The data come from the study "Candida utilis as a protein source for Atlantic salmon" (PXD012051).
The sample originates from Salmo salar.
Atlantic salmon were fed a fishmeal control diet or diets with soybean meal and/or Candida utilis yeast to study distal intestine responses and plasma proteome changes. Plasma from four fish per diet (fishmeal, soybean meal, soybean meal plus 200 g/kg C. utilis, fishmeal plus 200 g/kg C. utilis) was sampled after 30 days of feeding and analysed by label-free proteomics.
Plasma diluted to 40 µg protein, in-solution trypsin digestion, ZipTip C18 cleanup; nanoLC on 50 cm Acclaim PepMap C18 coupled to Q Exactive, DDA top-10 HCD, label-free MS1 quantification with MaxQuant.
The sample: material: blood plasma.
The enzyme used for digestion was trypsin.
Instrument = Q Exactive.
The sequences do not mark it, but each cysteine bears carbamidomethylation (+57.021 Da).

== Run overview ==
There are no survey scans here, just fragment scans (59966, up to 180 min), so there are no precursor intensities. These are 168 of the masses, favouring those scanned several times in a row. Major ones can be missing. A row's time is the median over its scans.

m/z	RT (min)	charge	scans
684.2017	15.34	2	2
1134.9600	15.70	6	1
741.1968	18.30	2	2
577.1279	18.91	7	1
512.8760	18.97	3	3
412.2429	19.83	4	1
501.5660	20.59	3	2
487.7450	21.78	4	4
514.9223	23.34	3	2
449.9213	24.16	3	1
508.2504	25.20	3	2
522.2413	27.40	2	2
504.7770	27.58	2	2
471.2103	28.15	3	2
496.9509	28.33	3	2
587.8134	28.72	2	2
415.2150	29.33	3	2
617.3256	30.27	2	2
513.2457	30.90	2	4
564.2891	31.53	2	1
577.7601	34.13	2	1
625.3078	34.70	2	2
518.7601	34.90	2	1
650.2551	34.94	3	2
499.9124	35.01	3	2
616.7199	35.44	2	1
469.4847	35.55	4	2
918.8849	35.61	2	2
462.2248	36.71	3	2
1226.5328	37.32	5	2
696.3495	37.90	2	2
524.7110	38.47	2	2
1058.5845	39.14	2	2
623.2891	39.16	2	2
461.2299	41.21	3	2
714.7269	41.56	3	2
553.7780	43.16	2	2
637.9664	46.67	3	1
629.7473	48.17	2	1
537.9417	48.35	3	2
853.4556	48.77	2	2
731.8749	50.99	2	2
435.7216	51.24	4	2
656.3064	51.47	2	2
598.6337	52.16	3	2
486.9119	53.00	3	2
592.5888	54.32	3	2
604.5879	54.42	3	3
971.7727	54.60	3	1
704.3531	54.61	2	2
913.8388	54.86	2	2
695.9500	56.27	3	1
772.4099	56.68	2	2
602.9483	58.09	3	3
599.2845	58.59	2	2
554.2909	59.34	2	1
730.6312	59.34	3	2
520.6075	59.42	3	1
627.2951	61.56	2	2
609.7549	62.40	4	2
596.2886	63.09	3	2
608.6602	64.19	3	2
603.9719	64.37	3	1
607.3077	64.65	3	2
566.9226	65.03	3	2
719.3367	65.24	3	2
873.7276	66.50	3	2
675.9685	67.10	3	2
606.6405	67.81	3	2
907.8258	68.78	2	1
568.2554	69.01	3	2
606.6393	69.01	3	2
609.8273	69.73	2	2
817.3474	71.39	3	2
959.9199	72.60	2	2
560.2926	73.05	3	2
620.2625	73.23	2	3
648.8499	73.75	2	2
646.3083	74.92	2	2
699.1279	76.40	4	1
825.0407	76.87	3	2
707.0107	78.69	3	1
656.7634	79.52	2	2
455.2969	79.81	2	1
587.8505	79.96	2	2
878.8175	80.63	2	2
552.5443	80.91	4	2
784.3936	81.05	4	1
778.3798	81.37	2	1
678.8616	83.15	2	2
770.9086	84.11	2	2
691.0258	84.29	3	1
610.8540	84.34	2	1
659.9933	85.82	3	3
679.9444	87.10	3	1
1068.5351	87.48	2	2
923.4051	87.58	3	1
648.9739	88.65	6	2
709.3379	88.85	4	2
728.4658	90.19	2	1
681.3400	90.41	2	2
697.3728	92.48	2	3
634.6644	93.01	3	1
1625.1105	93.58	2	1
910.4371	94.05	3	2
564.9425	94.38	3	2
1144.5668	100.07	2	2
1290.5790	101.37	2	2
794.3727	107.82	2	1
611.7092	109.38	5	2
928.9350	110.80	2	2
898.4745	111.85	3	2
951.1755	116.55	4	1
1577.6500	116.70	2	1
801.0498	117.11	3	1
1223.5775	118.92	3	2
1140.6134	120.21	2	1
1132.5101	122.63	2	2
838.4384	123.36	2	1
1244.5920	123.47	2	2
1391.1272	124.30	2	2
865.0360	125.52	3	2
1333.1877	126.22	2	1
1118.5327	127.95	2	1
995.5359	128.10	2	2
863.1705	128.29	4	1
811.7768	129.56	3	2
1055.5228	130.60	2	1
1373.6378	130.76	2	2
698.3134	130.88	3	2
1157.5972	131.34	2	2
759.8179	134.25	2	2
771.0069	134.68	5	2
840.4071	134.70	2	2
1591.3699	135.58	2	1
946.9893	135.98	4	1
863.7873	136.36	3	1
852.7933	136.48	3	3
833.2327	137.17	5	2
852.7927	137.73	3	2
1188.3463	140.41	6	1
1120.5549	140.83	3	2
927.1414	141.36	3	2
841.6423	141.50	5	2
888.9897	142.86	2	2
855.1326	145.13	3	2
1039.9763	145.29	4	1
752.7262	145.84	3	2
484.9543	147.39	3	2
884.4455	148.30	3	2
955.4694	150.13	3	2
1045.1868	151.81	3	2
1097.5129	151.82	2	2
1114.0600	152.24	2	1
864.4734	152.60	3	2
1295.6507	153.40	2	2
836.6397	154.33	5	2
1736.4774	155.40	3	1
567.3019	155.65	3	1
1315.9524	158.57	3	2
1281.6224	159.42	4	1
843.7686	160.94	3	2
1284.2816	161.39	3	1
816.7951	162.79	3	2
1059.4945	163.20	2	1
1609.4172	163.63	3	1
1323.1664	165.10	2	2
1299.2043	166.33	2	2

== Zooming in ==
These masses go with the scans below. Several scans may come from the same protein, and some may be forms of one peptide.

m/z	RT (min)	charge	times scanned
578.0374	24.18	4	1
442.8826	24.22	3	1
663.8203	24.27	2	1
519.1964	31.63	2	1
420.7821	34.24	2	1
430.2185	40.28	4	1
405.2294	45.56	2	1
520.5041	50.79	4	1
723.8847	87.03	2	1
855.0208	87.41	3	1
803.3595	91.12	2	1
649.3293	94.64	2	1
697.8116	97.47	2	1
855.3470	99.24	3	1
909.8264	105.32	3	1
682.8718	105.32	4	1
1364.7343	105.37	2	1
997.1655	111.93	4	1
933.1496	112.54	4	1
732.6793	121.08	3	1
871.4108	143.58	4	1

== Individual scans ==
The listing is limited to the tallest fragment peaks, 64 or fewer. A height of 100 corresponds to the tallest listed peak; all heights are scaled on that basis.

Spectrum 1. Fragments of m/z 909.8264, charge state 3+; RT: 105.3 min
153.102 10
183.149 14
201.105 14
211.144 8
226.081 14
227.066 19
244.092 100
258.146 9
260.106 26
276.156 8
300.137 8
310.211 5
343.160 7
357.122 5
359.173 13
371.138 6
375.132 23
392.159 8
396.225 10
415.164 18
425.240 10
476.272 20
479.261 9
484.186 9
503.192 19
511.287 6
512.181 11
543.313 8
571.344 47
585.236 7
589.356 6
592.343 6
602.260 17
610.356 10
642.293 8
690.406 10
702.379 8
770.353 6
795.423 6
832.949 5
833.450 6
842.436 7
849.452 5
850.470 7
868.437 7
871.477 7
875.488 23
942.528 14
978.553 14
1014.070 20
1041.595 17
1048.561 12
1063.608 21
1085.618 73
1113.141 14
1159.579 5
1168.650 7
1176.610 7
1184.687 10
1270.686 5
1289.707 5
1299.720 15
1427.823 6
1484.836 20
What it could be:
  DQMQVVAGSLTLGKDVPIGQTITVEK: 99%
Fragment annotation: 183.15 -> internal-PI-CO | 211.14 -> internal-PI | 226.08 -> b2-H2O | 227.07 -> b2-NH3 | 244.09 -> b2 | 258.15 -> y2-H2O | 260.11 -> internal-QM | 276.16 -> y2 | 310.21 -> internal-VPI | 357.12 -> b3-H2O | 359.17 -> internal-MQV | 375.13 -> b3 | 396.23 -> internal-PIGQ | 425.24 -> internal-DVPI | 476.27 -> y4 | 503.19 -> b4 | 543.31 -> y10++ | 571.34 -> y5-H2O | 585.24 -> b5-NH3 | 589.36 -> y5 | 602.26 -> b5 | 610.36 -> internal-PIGQTI | 690.41 -> y6 | 871.48 -> y25+++ | 875.49 -> y8 | 978.55 -> y19++ | 1014.07 -> y20++ | 1063.61 -> y21++ | 1085.62 -> y10 | 1113.14 -> y22++ | 1168.65 -> y23-NH3++ | 1184.69 -> y11 | 1299.72 -> y12 | 1427.82 -> y13 | 1484.84 -> y14

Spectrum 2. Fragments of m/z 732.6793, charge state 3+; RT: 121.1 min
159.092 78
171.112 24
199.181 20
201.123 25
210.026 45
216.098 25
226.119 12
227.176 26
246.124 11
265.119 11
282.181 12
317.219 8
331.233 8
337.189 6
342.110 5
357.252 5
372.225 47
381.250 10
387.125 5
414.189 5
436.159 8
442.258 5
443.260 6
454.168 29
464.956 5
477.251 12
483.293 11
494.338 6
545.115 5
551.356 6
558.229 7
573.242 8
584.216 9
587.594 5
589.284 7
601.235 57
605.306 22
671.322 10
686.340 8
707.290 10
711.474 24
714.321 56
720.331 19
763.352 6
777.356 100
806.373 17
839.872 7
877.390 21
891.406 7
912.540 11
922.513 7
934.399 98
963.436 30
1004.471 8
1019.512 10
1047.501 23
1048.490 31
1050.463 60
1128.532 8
What it could be:
  [Carbamyl]-EGSHFIYGIVSWGDQCGLK: 85%
Fragment annotation: 159.09 -> Imm-W | 171.11 -> internal-GI | 317.22 -> y3 | 436.16 -> b4-H2O | 454.17 -> b4 | 477.25 -> y4 | 573.24 -> a5 | 601.24 -> b5 | 605.31 -> y5 | 714.32 -> b6 | 720.33 -> y6 | 777.36 -> y7 | 877.39 -> b7 | 934.40 -> b8 | 963.44 -> y8 | 1047.50 -> b9 | 1050.46 -> y9 | 1128.53 -> b10-H2O

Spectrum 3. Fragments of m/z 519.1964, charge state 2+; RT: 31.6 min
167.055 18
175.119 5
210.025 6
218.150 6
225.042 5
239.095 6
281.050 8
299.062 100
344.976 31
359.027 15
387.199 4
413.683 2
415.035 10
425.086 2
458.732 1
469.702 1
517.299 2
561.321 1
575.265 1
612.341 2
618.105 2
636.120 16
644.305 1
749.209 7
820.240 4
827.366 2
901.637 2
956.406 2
What it could be: no reliable match

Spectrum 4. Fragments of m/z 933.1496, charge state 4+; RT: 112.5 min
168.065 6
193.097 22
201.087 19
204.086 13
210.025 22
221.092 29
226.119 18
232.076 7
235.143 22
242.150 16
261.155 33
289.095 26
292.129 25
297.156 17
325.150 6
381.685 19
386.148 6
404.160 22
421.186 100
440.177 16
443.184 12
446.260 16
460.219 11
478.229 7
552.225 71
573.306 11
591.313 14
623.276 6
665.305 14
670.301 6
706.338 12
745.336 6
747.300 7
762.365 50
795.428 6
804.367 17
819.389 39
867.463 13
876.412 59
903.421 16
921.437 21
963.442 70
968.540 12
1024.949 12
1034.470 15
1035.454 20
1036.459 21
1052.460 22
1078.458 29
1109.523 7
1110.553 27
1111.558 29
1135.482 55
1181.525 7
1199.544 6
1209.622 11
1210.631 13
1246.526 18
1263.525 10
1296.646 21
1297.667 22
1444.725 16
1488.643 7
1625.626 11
What it could be:
  VYGSAIDNTMFCAGYLQGGVDSCQGDSGGPLMCNK: 99%
Fragment annotation: 193.10 -> internal-YG-CO | 221.09 -> internal-YG | 232.08 -> internal-CA | 235.14 -> a2 | 242.15 -> internal-LQ | 261.16 -> y2 | 289.10 -> internal-CQ | 292.13 -> internal-AGY | 381.69 -> y6++ | 404.16 -> y3-NH3 | 421.19 -> y3 | 460.22 -> b5-H2O | 478.23 -> b5 | 552.23 -> y4 | 573.31 -> b6-H2O | 591.31 -> b6 | 623.28 -> y12-H2O++ | 665.31 -> y5 | 706.34 -> b7 | 745.34 -> y6-NH3 | 747.30 -> y14-NH3++ | 762.37 -> y6 | 819.39 -> y7 | 876.41 -> y8 | 903.42 -> b9-H2O | 921.44 -> b9 | 963.44 -> y9 | 1034.47 -> b10-H2O | 1035.45 -> b10-NH3 | 1036.46 -> b10-NH3 isotope | 1052.46 -> b10 | 1078.46 -> y10 | 1135.48 -> y11 | 1181.53 -> b11-H2O | 1199.54 -> b11 | 1246.53 -> y12-NH3 | 1263.53 -> y12 | 1625.63 -> y15

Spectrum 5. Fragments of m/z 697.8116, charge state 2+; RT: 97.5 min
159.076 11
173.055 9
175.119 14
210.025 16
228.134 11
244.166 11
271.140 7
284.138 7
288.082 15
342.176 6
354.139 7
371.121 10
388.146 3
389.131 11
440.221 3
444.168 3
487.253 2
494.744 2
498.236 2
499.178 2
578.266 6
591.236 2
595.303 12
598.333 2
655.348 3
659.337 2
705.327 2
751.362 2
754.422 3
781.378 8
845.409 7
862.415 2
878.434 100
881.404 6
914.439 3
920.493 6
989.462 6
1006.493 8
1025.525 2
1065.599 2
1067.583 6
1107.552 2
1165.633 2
What it could be:
  DGDTQPWCFIR: 99%
Fragment annotation: 173.06 -> b2 | 175.12 -> y1 | 284.14 -> internal-PW | 288.08 -> b3 | 371.12 -> b4-H2O | 389.13 -> b4 | 444.17 -> internal-PWC | 499.18 -> b5-H2O | 578.27 -> y4-NH3 | 591.24 -> internal-PWCF | 595.30 -> y4 | 781.38 -> y5 | 878.43 -> y6 | 989.46 -> y7-NH3 | 1006.49 -> y7 | 1107.55 -> y8

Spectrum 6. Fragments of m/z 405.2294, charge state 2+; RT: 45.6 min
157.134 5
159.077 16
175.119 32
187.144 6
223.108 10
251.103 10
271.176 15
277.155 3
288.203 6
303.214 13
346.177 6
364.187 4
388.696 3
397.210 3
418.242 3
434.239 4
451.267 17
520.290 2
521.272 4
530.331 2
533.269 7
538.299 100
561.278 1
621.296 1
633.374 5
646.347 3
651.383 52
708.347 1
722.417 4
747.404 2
What it could be:
  SAISYLR: 99%
Fragment annotation: 159.08 -> b2 | 175.12 -> y1 | 223.11 -> internal-SY-CO | 251.10 -> internal-SY | 271.18 -> y2-NH3 | 277.16 -> internal-YL | 288.20 -> y2 | 346.18 -> internal-ISY-H2O | 364.19 -> internal-ISY | 434.24 -> y3-NH3 | 451.27 -> y3 | 520.29 -> y4-H2O | 521.27 -> y4-NH3 | 538.30 -> y4 | 633.37 -> y5-H2O | 651.38 -> y5 | 722.42 -> y6

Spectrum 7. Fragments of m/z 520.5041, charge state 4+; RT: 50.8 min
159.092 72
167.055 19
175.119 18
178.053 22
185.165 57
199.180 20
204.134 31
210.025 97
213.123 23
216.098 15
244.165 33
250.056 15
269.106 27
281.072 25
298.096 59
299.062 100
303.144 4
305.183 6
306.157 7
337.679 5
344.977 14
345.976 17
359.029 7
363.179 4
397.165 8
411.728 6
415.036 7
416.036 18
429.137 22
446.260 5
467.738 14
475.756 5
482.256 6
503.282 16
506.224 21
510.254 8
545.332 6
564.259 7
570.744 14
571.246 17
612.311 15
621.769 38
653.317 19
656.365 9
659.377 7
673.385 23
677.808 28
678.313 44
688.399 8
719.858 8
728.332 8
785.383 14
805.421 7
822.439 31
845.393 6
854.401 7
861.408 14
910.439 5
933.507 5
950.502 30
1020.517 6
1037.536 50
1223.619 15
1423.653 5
What it could be:
  LVCHMTNWSQYRPTTGK: 99%
Fragment annotation: 159.09 -> Imm-W | 185.17 -> a2 | 204.13 -> y2 | 305.18 -> y3 | 397.17 -> internal-VCH | 411.73 -> y7++ | 429.14 -> internal-CHM | 475.76 -> y8++ | 482.26 -> a4 | 503.28 -> y5 | 510.25 -> b4 | 612.31 -> y10++ | 659.38 -> y6 | 719.86 -> y12++ | 785.38 -> y13++ | 805.42 -> y7-NH3 | 822.44 -> y7 | 845.39 -> y14-NH3++ | 950.50 -> y8 | 1020.52 -> y9-NH3 | 1037.54 -> y9 | 1223.62 -> y10

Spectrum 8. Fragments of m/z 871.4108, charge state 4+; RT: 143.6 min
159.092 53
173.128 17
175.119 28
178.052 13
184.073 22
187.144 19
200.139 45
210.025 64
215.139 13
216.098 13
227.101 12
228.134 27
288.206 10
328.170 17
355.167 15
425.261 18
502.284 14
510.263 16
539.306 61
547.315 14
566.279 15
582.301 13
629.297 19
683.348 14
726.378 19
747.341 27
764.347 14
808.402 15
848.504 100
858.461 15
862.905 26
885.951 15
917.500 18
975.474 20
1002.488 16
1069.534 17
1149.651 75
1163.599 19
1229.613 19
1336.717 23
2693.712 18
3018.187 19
What it could be:
  NLGGASVWTLDMDDFSGAFCADGPFPLVNHLR selected as M+3: 90%
Fragment annotation: 159.09 -> Imm-W | 175.12 -> y1 | 187.14 -> internal-TL-CO | 200.14 -> a2 | 215.14 -> internal-TL | 216.10 -> internal-GAS | 228.13 -> b2 | 288.21 -> y2 | 425.26 -> y3 | 539.31 -> y4 | 848.50 -> y7 | 885.95 -> y16++ | 1149.65 -> y10

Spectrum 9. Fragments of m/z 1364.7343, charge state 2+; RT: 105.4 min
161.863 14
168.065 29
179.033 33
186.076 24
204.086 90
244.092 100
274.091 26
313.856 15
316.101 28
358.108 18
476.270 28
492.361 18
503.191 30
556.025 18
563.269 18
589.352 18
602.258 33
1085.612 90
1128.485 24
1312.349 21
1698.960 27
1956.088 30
What it could be:
  DQMQVVAGSLTLGKDVPIGQTITVEK selected as M+1: 90%
Fragment annotation: 244.09 -> b2 | 358.11 -> b3-NH3 | 476.27 -> y4 | 503.19 -> b4 | 589.35 -> y5 | 602.26 -> b5 | 1085.61 -> y10 | 1698.96 -> y16 | 1956.09 -> y19

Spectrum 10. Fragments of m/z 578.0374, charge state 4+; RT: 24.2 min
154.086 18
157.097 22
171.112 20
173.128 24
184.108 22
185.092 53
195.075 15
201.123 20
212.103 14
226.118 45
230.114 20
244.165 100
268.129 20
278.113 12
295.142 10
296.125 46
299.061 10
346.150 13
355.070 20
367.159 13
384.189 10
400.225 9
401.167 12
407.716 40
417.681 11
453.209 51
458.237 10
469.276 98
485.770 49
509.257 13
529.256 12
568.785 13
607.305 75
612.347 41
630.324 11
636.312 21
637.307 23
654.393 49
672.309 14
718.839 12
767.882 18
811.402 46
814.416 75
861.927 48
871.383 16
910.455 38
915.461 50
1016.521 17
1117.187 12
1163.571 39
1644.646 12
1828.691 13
What it could be:
  QTTASPTSDKQFTTCGKPQPK selected as M+1: 99%
Fragment annotation: 157.10 -> internal-SP-CO | 185.09 -> internal-SP | 212.10 -> b2-H2O | 226.12 -> internal-PQ | 230.11 -> b2 | 244.17 -> y2 | 384.19 -> b4-H2O | 401.17 -> internal-PTSD | 407.72 -> y7++ | 458.24 -> y8++ | 469.28 -> y4 | 607.31 -> y16+++ | 636.31 -> y17+++ | 654.39 -> y6 | 767.88 -> y13++ | 811.40 -> y14++ | 814.42 -> y7 | 861.93 -> y15++ | 871.38 -> b9-H2O | 910.46 -> y16++ | 915.46 -> y8 | 1016.52 -> y9 | 1163.57 -> y10

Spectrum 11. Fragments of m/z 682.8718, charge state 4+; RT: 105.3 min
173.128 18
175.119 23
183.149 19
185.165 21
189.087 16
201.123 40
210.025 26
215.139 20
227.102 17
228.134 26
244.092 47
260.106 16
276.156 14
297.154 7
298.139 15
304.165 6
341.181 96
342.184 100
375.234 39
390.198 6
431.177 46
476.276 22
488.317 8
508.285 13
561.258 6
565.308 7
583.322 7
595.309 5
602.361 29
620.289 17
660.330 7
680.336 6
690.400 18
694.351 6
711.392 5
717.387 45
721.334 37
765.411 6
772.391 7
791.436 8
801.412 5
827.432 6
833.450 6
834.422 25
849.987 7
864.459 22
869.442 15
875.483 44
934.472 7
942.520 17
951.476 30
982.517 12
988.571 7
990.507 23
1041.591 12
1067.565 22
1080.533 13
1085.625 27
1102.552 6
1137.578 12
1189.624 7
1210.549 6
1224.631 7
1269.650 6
What it could be:
  DQMQVVAGSLTLGKDVPIGQTITVEK selected as M+1: 90%
Fragment annotation: 244.09 -> b2 | 276.16 -> y2 | 476.28 -> y4 | 690.40 -> y6 | 772.39 -> b15++ | 849.99 -> y16++ | 875.48 -> y8 | 988.57 -> y9 | 1085.63 -> y10

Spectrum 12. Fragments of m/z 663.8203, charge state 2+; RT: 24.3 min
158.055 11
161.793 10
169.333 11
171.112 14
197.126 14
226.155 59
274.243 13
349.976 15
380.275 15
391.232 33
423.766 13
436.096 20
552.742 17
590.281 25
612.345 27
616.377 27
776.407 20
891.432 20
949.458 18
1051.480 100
What it could be:
  FKCDCPKPFK: 99%
Fragment annotation: 226.16 -> internal-PK | 391.23 -> y3 | 590.28 -> y9++ | 616.38 -> y5 | 776.41 -> y6 | 891.43 -> y7

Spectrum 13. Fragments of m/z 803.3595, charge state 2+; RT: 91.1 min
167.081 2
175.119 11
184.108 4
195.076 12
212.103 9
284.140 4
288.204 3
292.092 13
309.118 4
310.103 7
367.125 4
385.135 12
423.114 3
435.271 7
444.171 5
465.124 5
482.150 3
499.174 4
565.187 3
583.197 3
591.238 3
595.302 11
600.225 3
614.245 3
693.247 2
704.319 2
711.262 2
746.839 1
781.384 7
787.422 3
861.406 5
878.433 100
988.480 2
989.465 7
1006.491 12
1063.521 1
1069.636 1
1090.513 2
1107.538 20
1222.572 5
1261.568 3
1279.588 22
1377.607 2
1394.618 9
Compared with scan 5, the neutral mass is about 211.10 Da heavier. Shared peaks include that scan's y1, y4, y5, y6, y7 and y8. Moved by the same mass: scan 5's b3 to 499.17 (b5 here), b4 to 600.23 (b6 here).
What it could be:
  NPDGDTQPWCFIR: 99%
Fragment annotation: 175.12 -> y1 | 184.11 -> a2 | 195.08 -> b2-NH3 | 212.10 -> b2 | 284.14 -> internal-PW | 288.20 -> y2 | 309.12 -> b3-H2O | 310.10 -> b3-NH3 | 367.13 -> b4-NH3 | 385.14 -> internal-PDGD | 435.27 -> y3 | 444.17 -> internal-PWC | 482.15 -> b5-NH3 | 499.17 -> b5 | 583.20 -> b6-NH3 | 591.24 -> internal-PWCF | 595.30 -> y4 | 600.23 -> b6 | 614.25 -> internal-PDGDTQ | 704.32 -> internal-PWCFI | 711.26 -> b7-NH3 | 781.38 -> y5 | 861.41 -> y6-NH3 | 878.43 -> y6 | 989.47 -> y7-NH3 | 1006.49 -> y7 | 1090.51 -> y8-NH3 | 1107.54 -> y8 | 1222.57 -> y9 | 1261.57 -> y10-H2O | 1279.59 -> y10 | 1394.62 -> y11

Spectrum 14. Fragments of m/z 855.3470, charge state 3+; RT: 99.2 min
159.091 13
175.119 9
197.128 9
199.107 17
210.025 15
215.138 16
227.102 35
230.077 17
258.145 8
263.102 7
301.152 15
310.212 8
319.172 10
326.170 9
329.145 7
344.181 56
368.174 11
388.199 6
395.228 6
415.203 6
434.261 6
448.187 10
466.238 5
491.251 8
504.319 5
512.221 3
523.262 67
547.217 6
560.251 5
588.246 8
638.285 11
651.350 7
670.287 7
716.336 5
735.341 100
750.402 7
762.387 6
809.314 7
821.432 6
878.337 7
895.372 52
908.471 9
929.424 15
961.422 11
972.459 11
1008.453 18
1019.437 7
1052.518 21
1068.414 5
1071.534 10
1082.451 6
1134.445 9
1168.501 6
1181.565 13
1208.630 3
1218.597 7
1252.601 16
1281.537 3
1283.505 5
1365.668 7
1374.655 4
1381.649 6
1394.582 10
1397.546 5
What it could be:
  N[Deamidated]GGVCVKDGMDFDCLCPDGFSGR: 98%
Fragment annotation: 175.12 -> y1 | 230.08 -> b3 | 263.10 -> internal-DF | 301.15 -> a4 | 319.17 -> y3 | 329.15 -> b4 | 368.17 -> y7++ | 388.20 -> internal-CVK | 448.19 -> y8++ | 466.24 -> y4 | 523.26 -> y5 | 560.25 -> a6 | 588.25 -> b6 | 638.29 -> y6 | 716.34 -> b7 | 735.34 -> y7 | 878.34 -> y8-NH3 | 895.37 -> y8 | 1008.45 -> y9 | 1019.44 -> b10 | 1134.45 -> b11 | 1168.50 -> y10 | 1281.54 -> b12 | 1283.51 -> y11

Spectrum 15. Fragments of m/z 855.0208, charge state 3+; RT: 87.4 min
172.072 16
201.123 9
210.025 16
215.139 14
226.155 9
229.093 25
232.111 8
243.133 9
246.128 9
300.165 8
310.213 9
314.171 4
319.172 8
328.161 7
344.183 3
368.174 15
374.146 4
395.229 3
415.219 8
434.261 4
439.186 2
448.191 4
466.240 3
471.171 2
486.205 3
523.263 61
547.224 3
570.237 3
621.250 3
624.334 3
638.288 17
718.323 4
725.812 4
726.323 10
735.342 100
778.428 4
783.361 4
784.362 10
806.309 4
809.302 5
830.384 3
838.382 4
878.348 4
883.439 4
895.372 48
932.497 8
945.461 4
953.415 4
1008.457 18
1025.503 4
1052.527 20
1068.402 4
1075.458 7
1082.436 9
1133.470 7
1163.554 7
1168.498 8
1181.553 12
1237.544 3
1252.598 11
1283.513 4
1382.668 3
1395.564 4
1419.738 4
Compared with scan 14, this peptide measures about 0.98 Da lighter. The peaks in common include that scan's y5, y6, y7, y7++, y8, y8++, y9 and y11. Shifted by that mass: scan 14's b3 to 229.09, b4 to 328.16, b11 to 1133.47.
What it could be:
  NGGVCVKDGMDFDCLCPDGFSGR: 99%
Fragment annotation: 172.07 -> b2 | 229.09 -> b3 | 300.17 -> a4 | 319.17 -> y3 | 328.16 -> b4 | 368.17 -> y7++ | 374.15 -> internal-GGVC | 439.19 -> y8-H2O++ | 448.19 -> y8++ | 466.24 -> y4 | 523.26 -> y5 | 570.24 -> b6-NH3 | 638.29 -> y6 | 735.34 -> y7 | 830.38 -> b8 | 878.35 -> y8-NH3 | 895.37 -> y8 | 1008.46 -> y9 | 1133.47 -> b11 | 1283.51 -> y11 | 1395.56 -> b13

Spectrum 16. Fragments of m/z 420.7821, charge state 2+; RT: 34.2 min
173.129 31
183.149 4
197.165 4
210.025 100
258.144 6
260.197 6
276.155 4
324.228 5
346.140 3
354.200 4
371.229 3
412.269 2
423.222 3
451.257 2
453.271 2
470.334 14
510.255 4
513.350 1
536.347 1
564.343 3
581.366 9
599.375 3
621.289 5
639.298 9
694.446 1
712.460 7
What it could be:
  KLEPLIK: 90%
Fragment annotation: 260.20 -> y2 | 324.23 -> internal-PLI | 354.20 -> b3-NH3 | 371.23 -> b3 | 412.27 -> prec-NH3++ | 451.26 -> b4-NH3 | 453.27 -> internal-LEPL | 470.33 -> y4 | 564.34 -> b5-NH3 | 581.37 -> b5 | 599.38 -> y5 | 694.45 -> b6 | 712.46 -> y6

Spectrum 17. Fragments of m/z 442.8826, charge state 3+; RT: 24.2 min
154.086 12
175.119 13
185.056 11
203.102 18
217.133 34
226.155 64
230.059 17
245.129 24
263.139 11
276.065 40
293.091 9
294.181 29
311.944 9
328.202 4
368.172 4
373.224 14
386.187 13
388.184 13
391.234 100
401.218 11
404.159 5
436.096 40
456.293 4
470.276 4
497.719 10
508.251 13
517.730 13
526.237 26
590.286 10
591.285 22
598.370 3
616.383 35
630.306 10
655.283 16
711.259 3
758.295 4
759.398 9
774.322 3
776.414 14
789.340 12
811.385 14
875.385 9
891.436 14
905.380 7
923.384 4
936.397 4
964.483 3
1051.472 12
Same neutral mass as scan 12, in a different charge state and at about the same time. Shared peaks include scan 12's y3, y5, y6, y7 and y9++.
What it could be:
  FKCDCPKPFK: 99%
Fragment annotation: 294.18 -> y2 | 373.22 -> y3-H2O | 386.19 -> internal-CPK | 391.23 -> y3 | 404.16 -> internal-KCD | 436.10 -> internal-CDC | 470.28 -> internal-PKPF | 517.73 -> y8-NH3++ | 526.24 -> y8++ | 590.29 -> y9++ | 616.38 -> y5 | 711.26 -> b5 | 776.41 -> y6 | 891.44 -> y7 | 936.40 -> b7 | 1051.47 -> y8

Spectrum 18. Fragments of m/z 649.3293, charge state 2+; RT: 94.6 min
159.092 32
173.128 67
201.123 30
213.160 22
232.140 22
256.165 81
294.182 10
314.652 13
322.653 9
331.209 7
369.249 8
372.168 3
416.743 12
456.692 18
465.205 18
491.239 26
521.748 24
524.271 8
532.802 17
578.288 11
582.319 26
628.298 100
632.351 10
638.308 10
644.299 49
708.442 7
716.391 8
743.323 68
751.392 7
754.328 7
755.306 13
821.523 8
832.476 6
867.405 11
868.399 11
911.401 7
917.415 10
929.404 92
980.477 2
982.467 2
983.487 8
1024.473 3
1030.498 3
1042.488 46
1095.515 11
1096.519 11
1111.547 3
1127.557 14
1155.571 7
What it could be:
  [Carbamyl]-VLLWDHCGVR: 80%
Fragment annotation: 159.09 -> Imm-W | 256.17 -> b2 | 314.65 -> y5++ | 331.21 -> y3 | 369.25 -> b3 | 372.17 -> y6++ | 456.69 -> y7-NH3++ | 465.21 -> y7++ | 491.24 -> y4 | 521.75 -> y8++ | 578.29 -> y9++ | 628.30 -> y5 | 743.32 -> y6 | 911.40 -> y7-H2O | 929.40 -> y7 | 1024.47 -> b8 | 1042.49 -> y8 | 1155.57 -> y9

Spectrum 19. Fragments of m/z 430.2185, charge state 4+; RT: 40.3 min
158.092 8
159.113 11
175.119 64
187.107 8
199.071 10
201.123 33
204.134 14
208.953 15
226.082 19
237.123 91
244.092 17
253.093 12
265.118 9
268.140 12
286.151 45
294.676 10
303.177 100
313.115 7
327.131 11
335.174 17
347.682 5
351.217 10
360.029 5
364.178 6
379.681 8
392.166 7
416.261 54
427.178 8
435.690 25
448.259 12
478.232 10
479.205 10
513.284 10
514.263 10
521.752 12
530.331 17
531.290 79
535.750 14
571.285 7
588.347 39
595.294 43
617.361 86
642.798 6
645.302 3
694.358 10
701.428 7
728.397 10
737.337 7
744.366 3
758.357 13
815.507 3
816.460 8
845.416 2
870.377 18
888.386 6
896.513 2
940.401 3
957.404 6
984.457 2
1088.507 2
What it could be:
  ENTYKHDISVDIQR: 90%
Fragment annotation: 158.09 -> y1-NH3 | 159.11 -> internal-SV-CO | 175.12 -> y1 | 187.11 -> internal-SV | 201.12 -> internal-IS | 226.08 -> b2-H2O | 237.12 -> internal-TY-CO | 244.09 -> b2 | 253.09 -> internal-HD | 265.12 -> internal-TY | 286.15 -> y2-NH3 | 303.18 -> y2 | 327.13 -> b3-H2O | 416.26 -> y3 | 435.69 -> b7-H2O++ | 514.26 -> y4-NH3 | 531.29 -> y4 | 535.75 -> b9-H2O++ | 642.80 -> b11-H2O++ | 870.38 -> b7-H2O | 888.39 -> b7 | 1088.51 -> b9

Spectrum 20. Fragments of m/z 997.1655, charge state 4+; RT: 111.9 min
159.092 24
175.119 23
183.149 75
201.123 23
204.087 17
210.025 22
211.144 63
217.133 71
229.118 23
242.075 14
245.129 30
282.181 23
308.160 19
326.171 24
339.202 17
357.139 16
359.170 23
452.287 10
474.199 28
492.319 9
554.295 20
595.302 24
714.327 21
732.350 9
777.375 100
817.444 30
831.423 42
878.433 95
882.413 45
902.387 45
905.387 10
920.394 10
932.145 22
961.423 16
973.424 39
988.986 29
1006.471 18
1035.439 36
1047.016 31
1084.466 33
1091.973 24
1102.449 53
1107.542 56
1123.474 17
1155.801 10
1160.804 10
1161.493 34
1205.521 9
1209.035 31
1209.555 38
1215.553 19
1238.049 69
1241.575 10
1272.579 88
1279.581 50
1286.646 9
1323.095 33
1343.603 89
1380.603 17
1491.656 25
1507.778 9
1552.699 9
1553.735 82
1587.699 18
What it could be:
  GSDPFNDFDDDDGLGPHN[Deamidated]FCRNPDGDTQPWCFIR selected as M+1: 35%
  GSDPFNDFDDDDGLGPHNFCRNPDGDTQPWCFIR selected as M+2: 25%
  GSDPFNDFDDDDGLGPHNFCRN[Deamidated]PDGDTQPWCFIR selected as M+1: 20%
  GSDPFN[Deamidated]DFDDDDGLGPHNFCRNPDGDTQPWCFIR selected as M+1: 5%
Fragment annotation for the leading candidate: 159.09 -> Imm-W | 175.12 -> y1 | 242.08 -> b3-H2O | 357.14 -> b4 | 359.17 -> internal-PFN | 474.20 -> internal-DPFN | 595.30 -> y4 | 878.43 -> y6 | 932.15 -> y31++++ | 961.42 -> y15++ | 1107.54 -> y8 | 1205.52 -> y9-NH3 | 1238.05 -> y20++ | 1279.58 -> y10 | 1323.10 -> y22++ | 1380.60 -> y23++ | 1491.66 -> y12 | 1587.70 -> y13-H2O

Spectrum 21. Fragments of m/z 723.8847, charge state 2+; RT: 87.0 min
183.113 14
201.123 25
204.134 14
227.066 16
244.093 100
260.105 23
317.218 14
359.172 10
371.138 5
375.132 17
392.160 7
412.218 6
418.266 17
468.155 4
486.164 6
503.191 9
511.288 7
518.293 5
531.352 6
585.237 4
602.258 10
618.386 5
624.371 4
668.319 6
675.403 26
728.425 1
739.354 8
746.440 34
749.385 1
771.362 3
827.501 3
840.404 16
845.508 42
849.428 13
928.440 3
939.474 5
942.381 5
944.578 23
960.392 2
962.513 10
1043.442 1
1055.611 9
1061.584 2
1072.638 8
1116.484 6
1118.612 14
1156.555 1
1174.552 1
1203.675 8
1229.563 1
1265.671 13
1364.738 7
Compared with scan 1, this peptide measures about 1280.70 Da lighter. Shared peaks include that scan's b2, b3, b4 and b5. Moved by the same mass: scan 1's y14 to 204.13 (y2 here).
What it could be:
  DQMQVVAGSLTLGK: 99%
Fragment annotation: 183.11 -> internal-SL-H2O | 201.12 -> internal-SL | 204.13 -> y2 | 227.07 -> b2-NH3 | 244.09 -> b2 | 260.11 -> internal-QM | 317.22 -> y3 | 359.17 -> internal-MQV | 375.13 -> b3 | 418.27 -> y4 | 486.16 -> b4-NH3 | 503.19 -> b4 | 531.35 -> y5 | 585.24 -> b5-NH3 | 602.26 -> b5 | 618.39 -> y6 | 675.40 -> y7 | 728.43 -> y8-H2O | 746.44 -> y8 | 827.50 -> y9-H2O | 845.51 -> y9 | 944.58 -> y10 | 1055.61 -> y11-NH3 | 1072.64 -> y11 | 1203.68 -> y12
Likely interfering peptide: EVTGTGYVVFGVITTENEKK, charge 3, m/z 724.38; its peaks: 518.29 -> y4 | 849.43 -> y7 | 962.51 -> y8 | 1061.58 -> y9 | 1118.61 -> y10 | 1265.67 -> y11 | 1364.74 -> y12

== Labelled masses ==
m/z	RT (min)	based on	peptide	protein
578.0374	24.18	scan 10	QTTASPTSDKQFTTCGKPQPK selected as M+1	habp2
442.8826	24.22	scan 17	FKCDCPKPFK	habp2
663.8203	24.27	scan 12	FKCDCPKPFK	habp2
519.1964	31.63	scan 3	unassigned	-
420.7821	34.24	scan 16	KLEPLIK	Apolipoprotein A-I isoform X1 (A0A1S3NQ06)
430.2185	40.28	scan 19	ENTYKHDISVDIQR	Apolipoprotein B-100 (A0A1S3M854)
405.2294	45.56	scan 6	SAISYLR	chia.1
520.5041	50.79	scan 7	LVCHMTNWSQYRPTTGK	chia.1
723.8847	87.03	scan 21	DQMQVVAGSLTLGK	habp2
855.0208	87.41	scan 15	NGGVCVKDGMDFDCLCPDGFSGR	habp2
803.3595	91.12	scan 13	NPDGDTQPWCFIR	habp2
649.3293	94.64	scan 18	[Carbamyl]-VLLWDHCGVR (uncertain)	habp2, if the peptide is right
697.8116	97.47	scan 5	DGDTQPWCFIR	habp2
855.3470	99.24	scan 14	N[Deamidated]GGVCVKDGMDFDCLCPDGFSGR	habp2
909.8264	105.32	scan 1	DQMQVVAGSLTLGKDVPIGQTITVEK	habp2
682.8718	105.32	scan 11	DQMQVVAGSLTLGKDVPIGQTITVEK selected as M+1	habp2
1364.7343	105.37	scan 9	DQMQVVAGSLTLGKDVPIGQTITVEK selected as M+1	habp2
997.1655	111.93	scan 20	GSDPFNDFDDDDGLGPHN[Deamidated]FCRNPDGDTQPWCFIR selected as M+1 (uncertain)	habp2
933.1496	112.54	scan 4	VYGSAIDNTMFCAGYLQGGVDSCQGDSGGPLMCNK	habp2
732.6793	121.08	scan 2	[Carbamyl]-EGSHFIYGIVSWGDQCGLK	habp2
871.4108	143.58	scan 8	NLGGASVWTLDMDDFSGAFCADGPFPLVNHLR selected as M+3	chia.1

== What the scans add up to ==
- Scans 1, 2, 4, 5, 9, 10, 11, 12, 13, 14, 15, 17, 20 and 21: 10 peptides of trypsin (habp2, A0A1S3N3C0). These scans cover residues 102-111, 167-189, 233-266, 354-374, 433-458 and 547-600 of its 623 residues. Scan 18 may belong here too.
- Scans 6, 7 and 8: 3 peptides of chitinase (chia.1, A0A1S3P6P2). These scans cover residues 24-40, 123-129 and 352-383 of its 455 residues.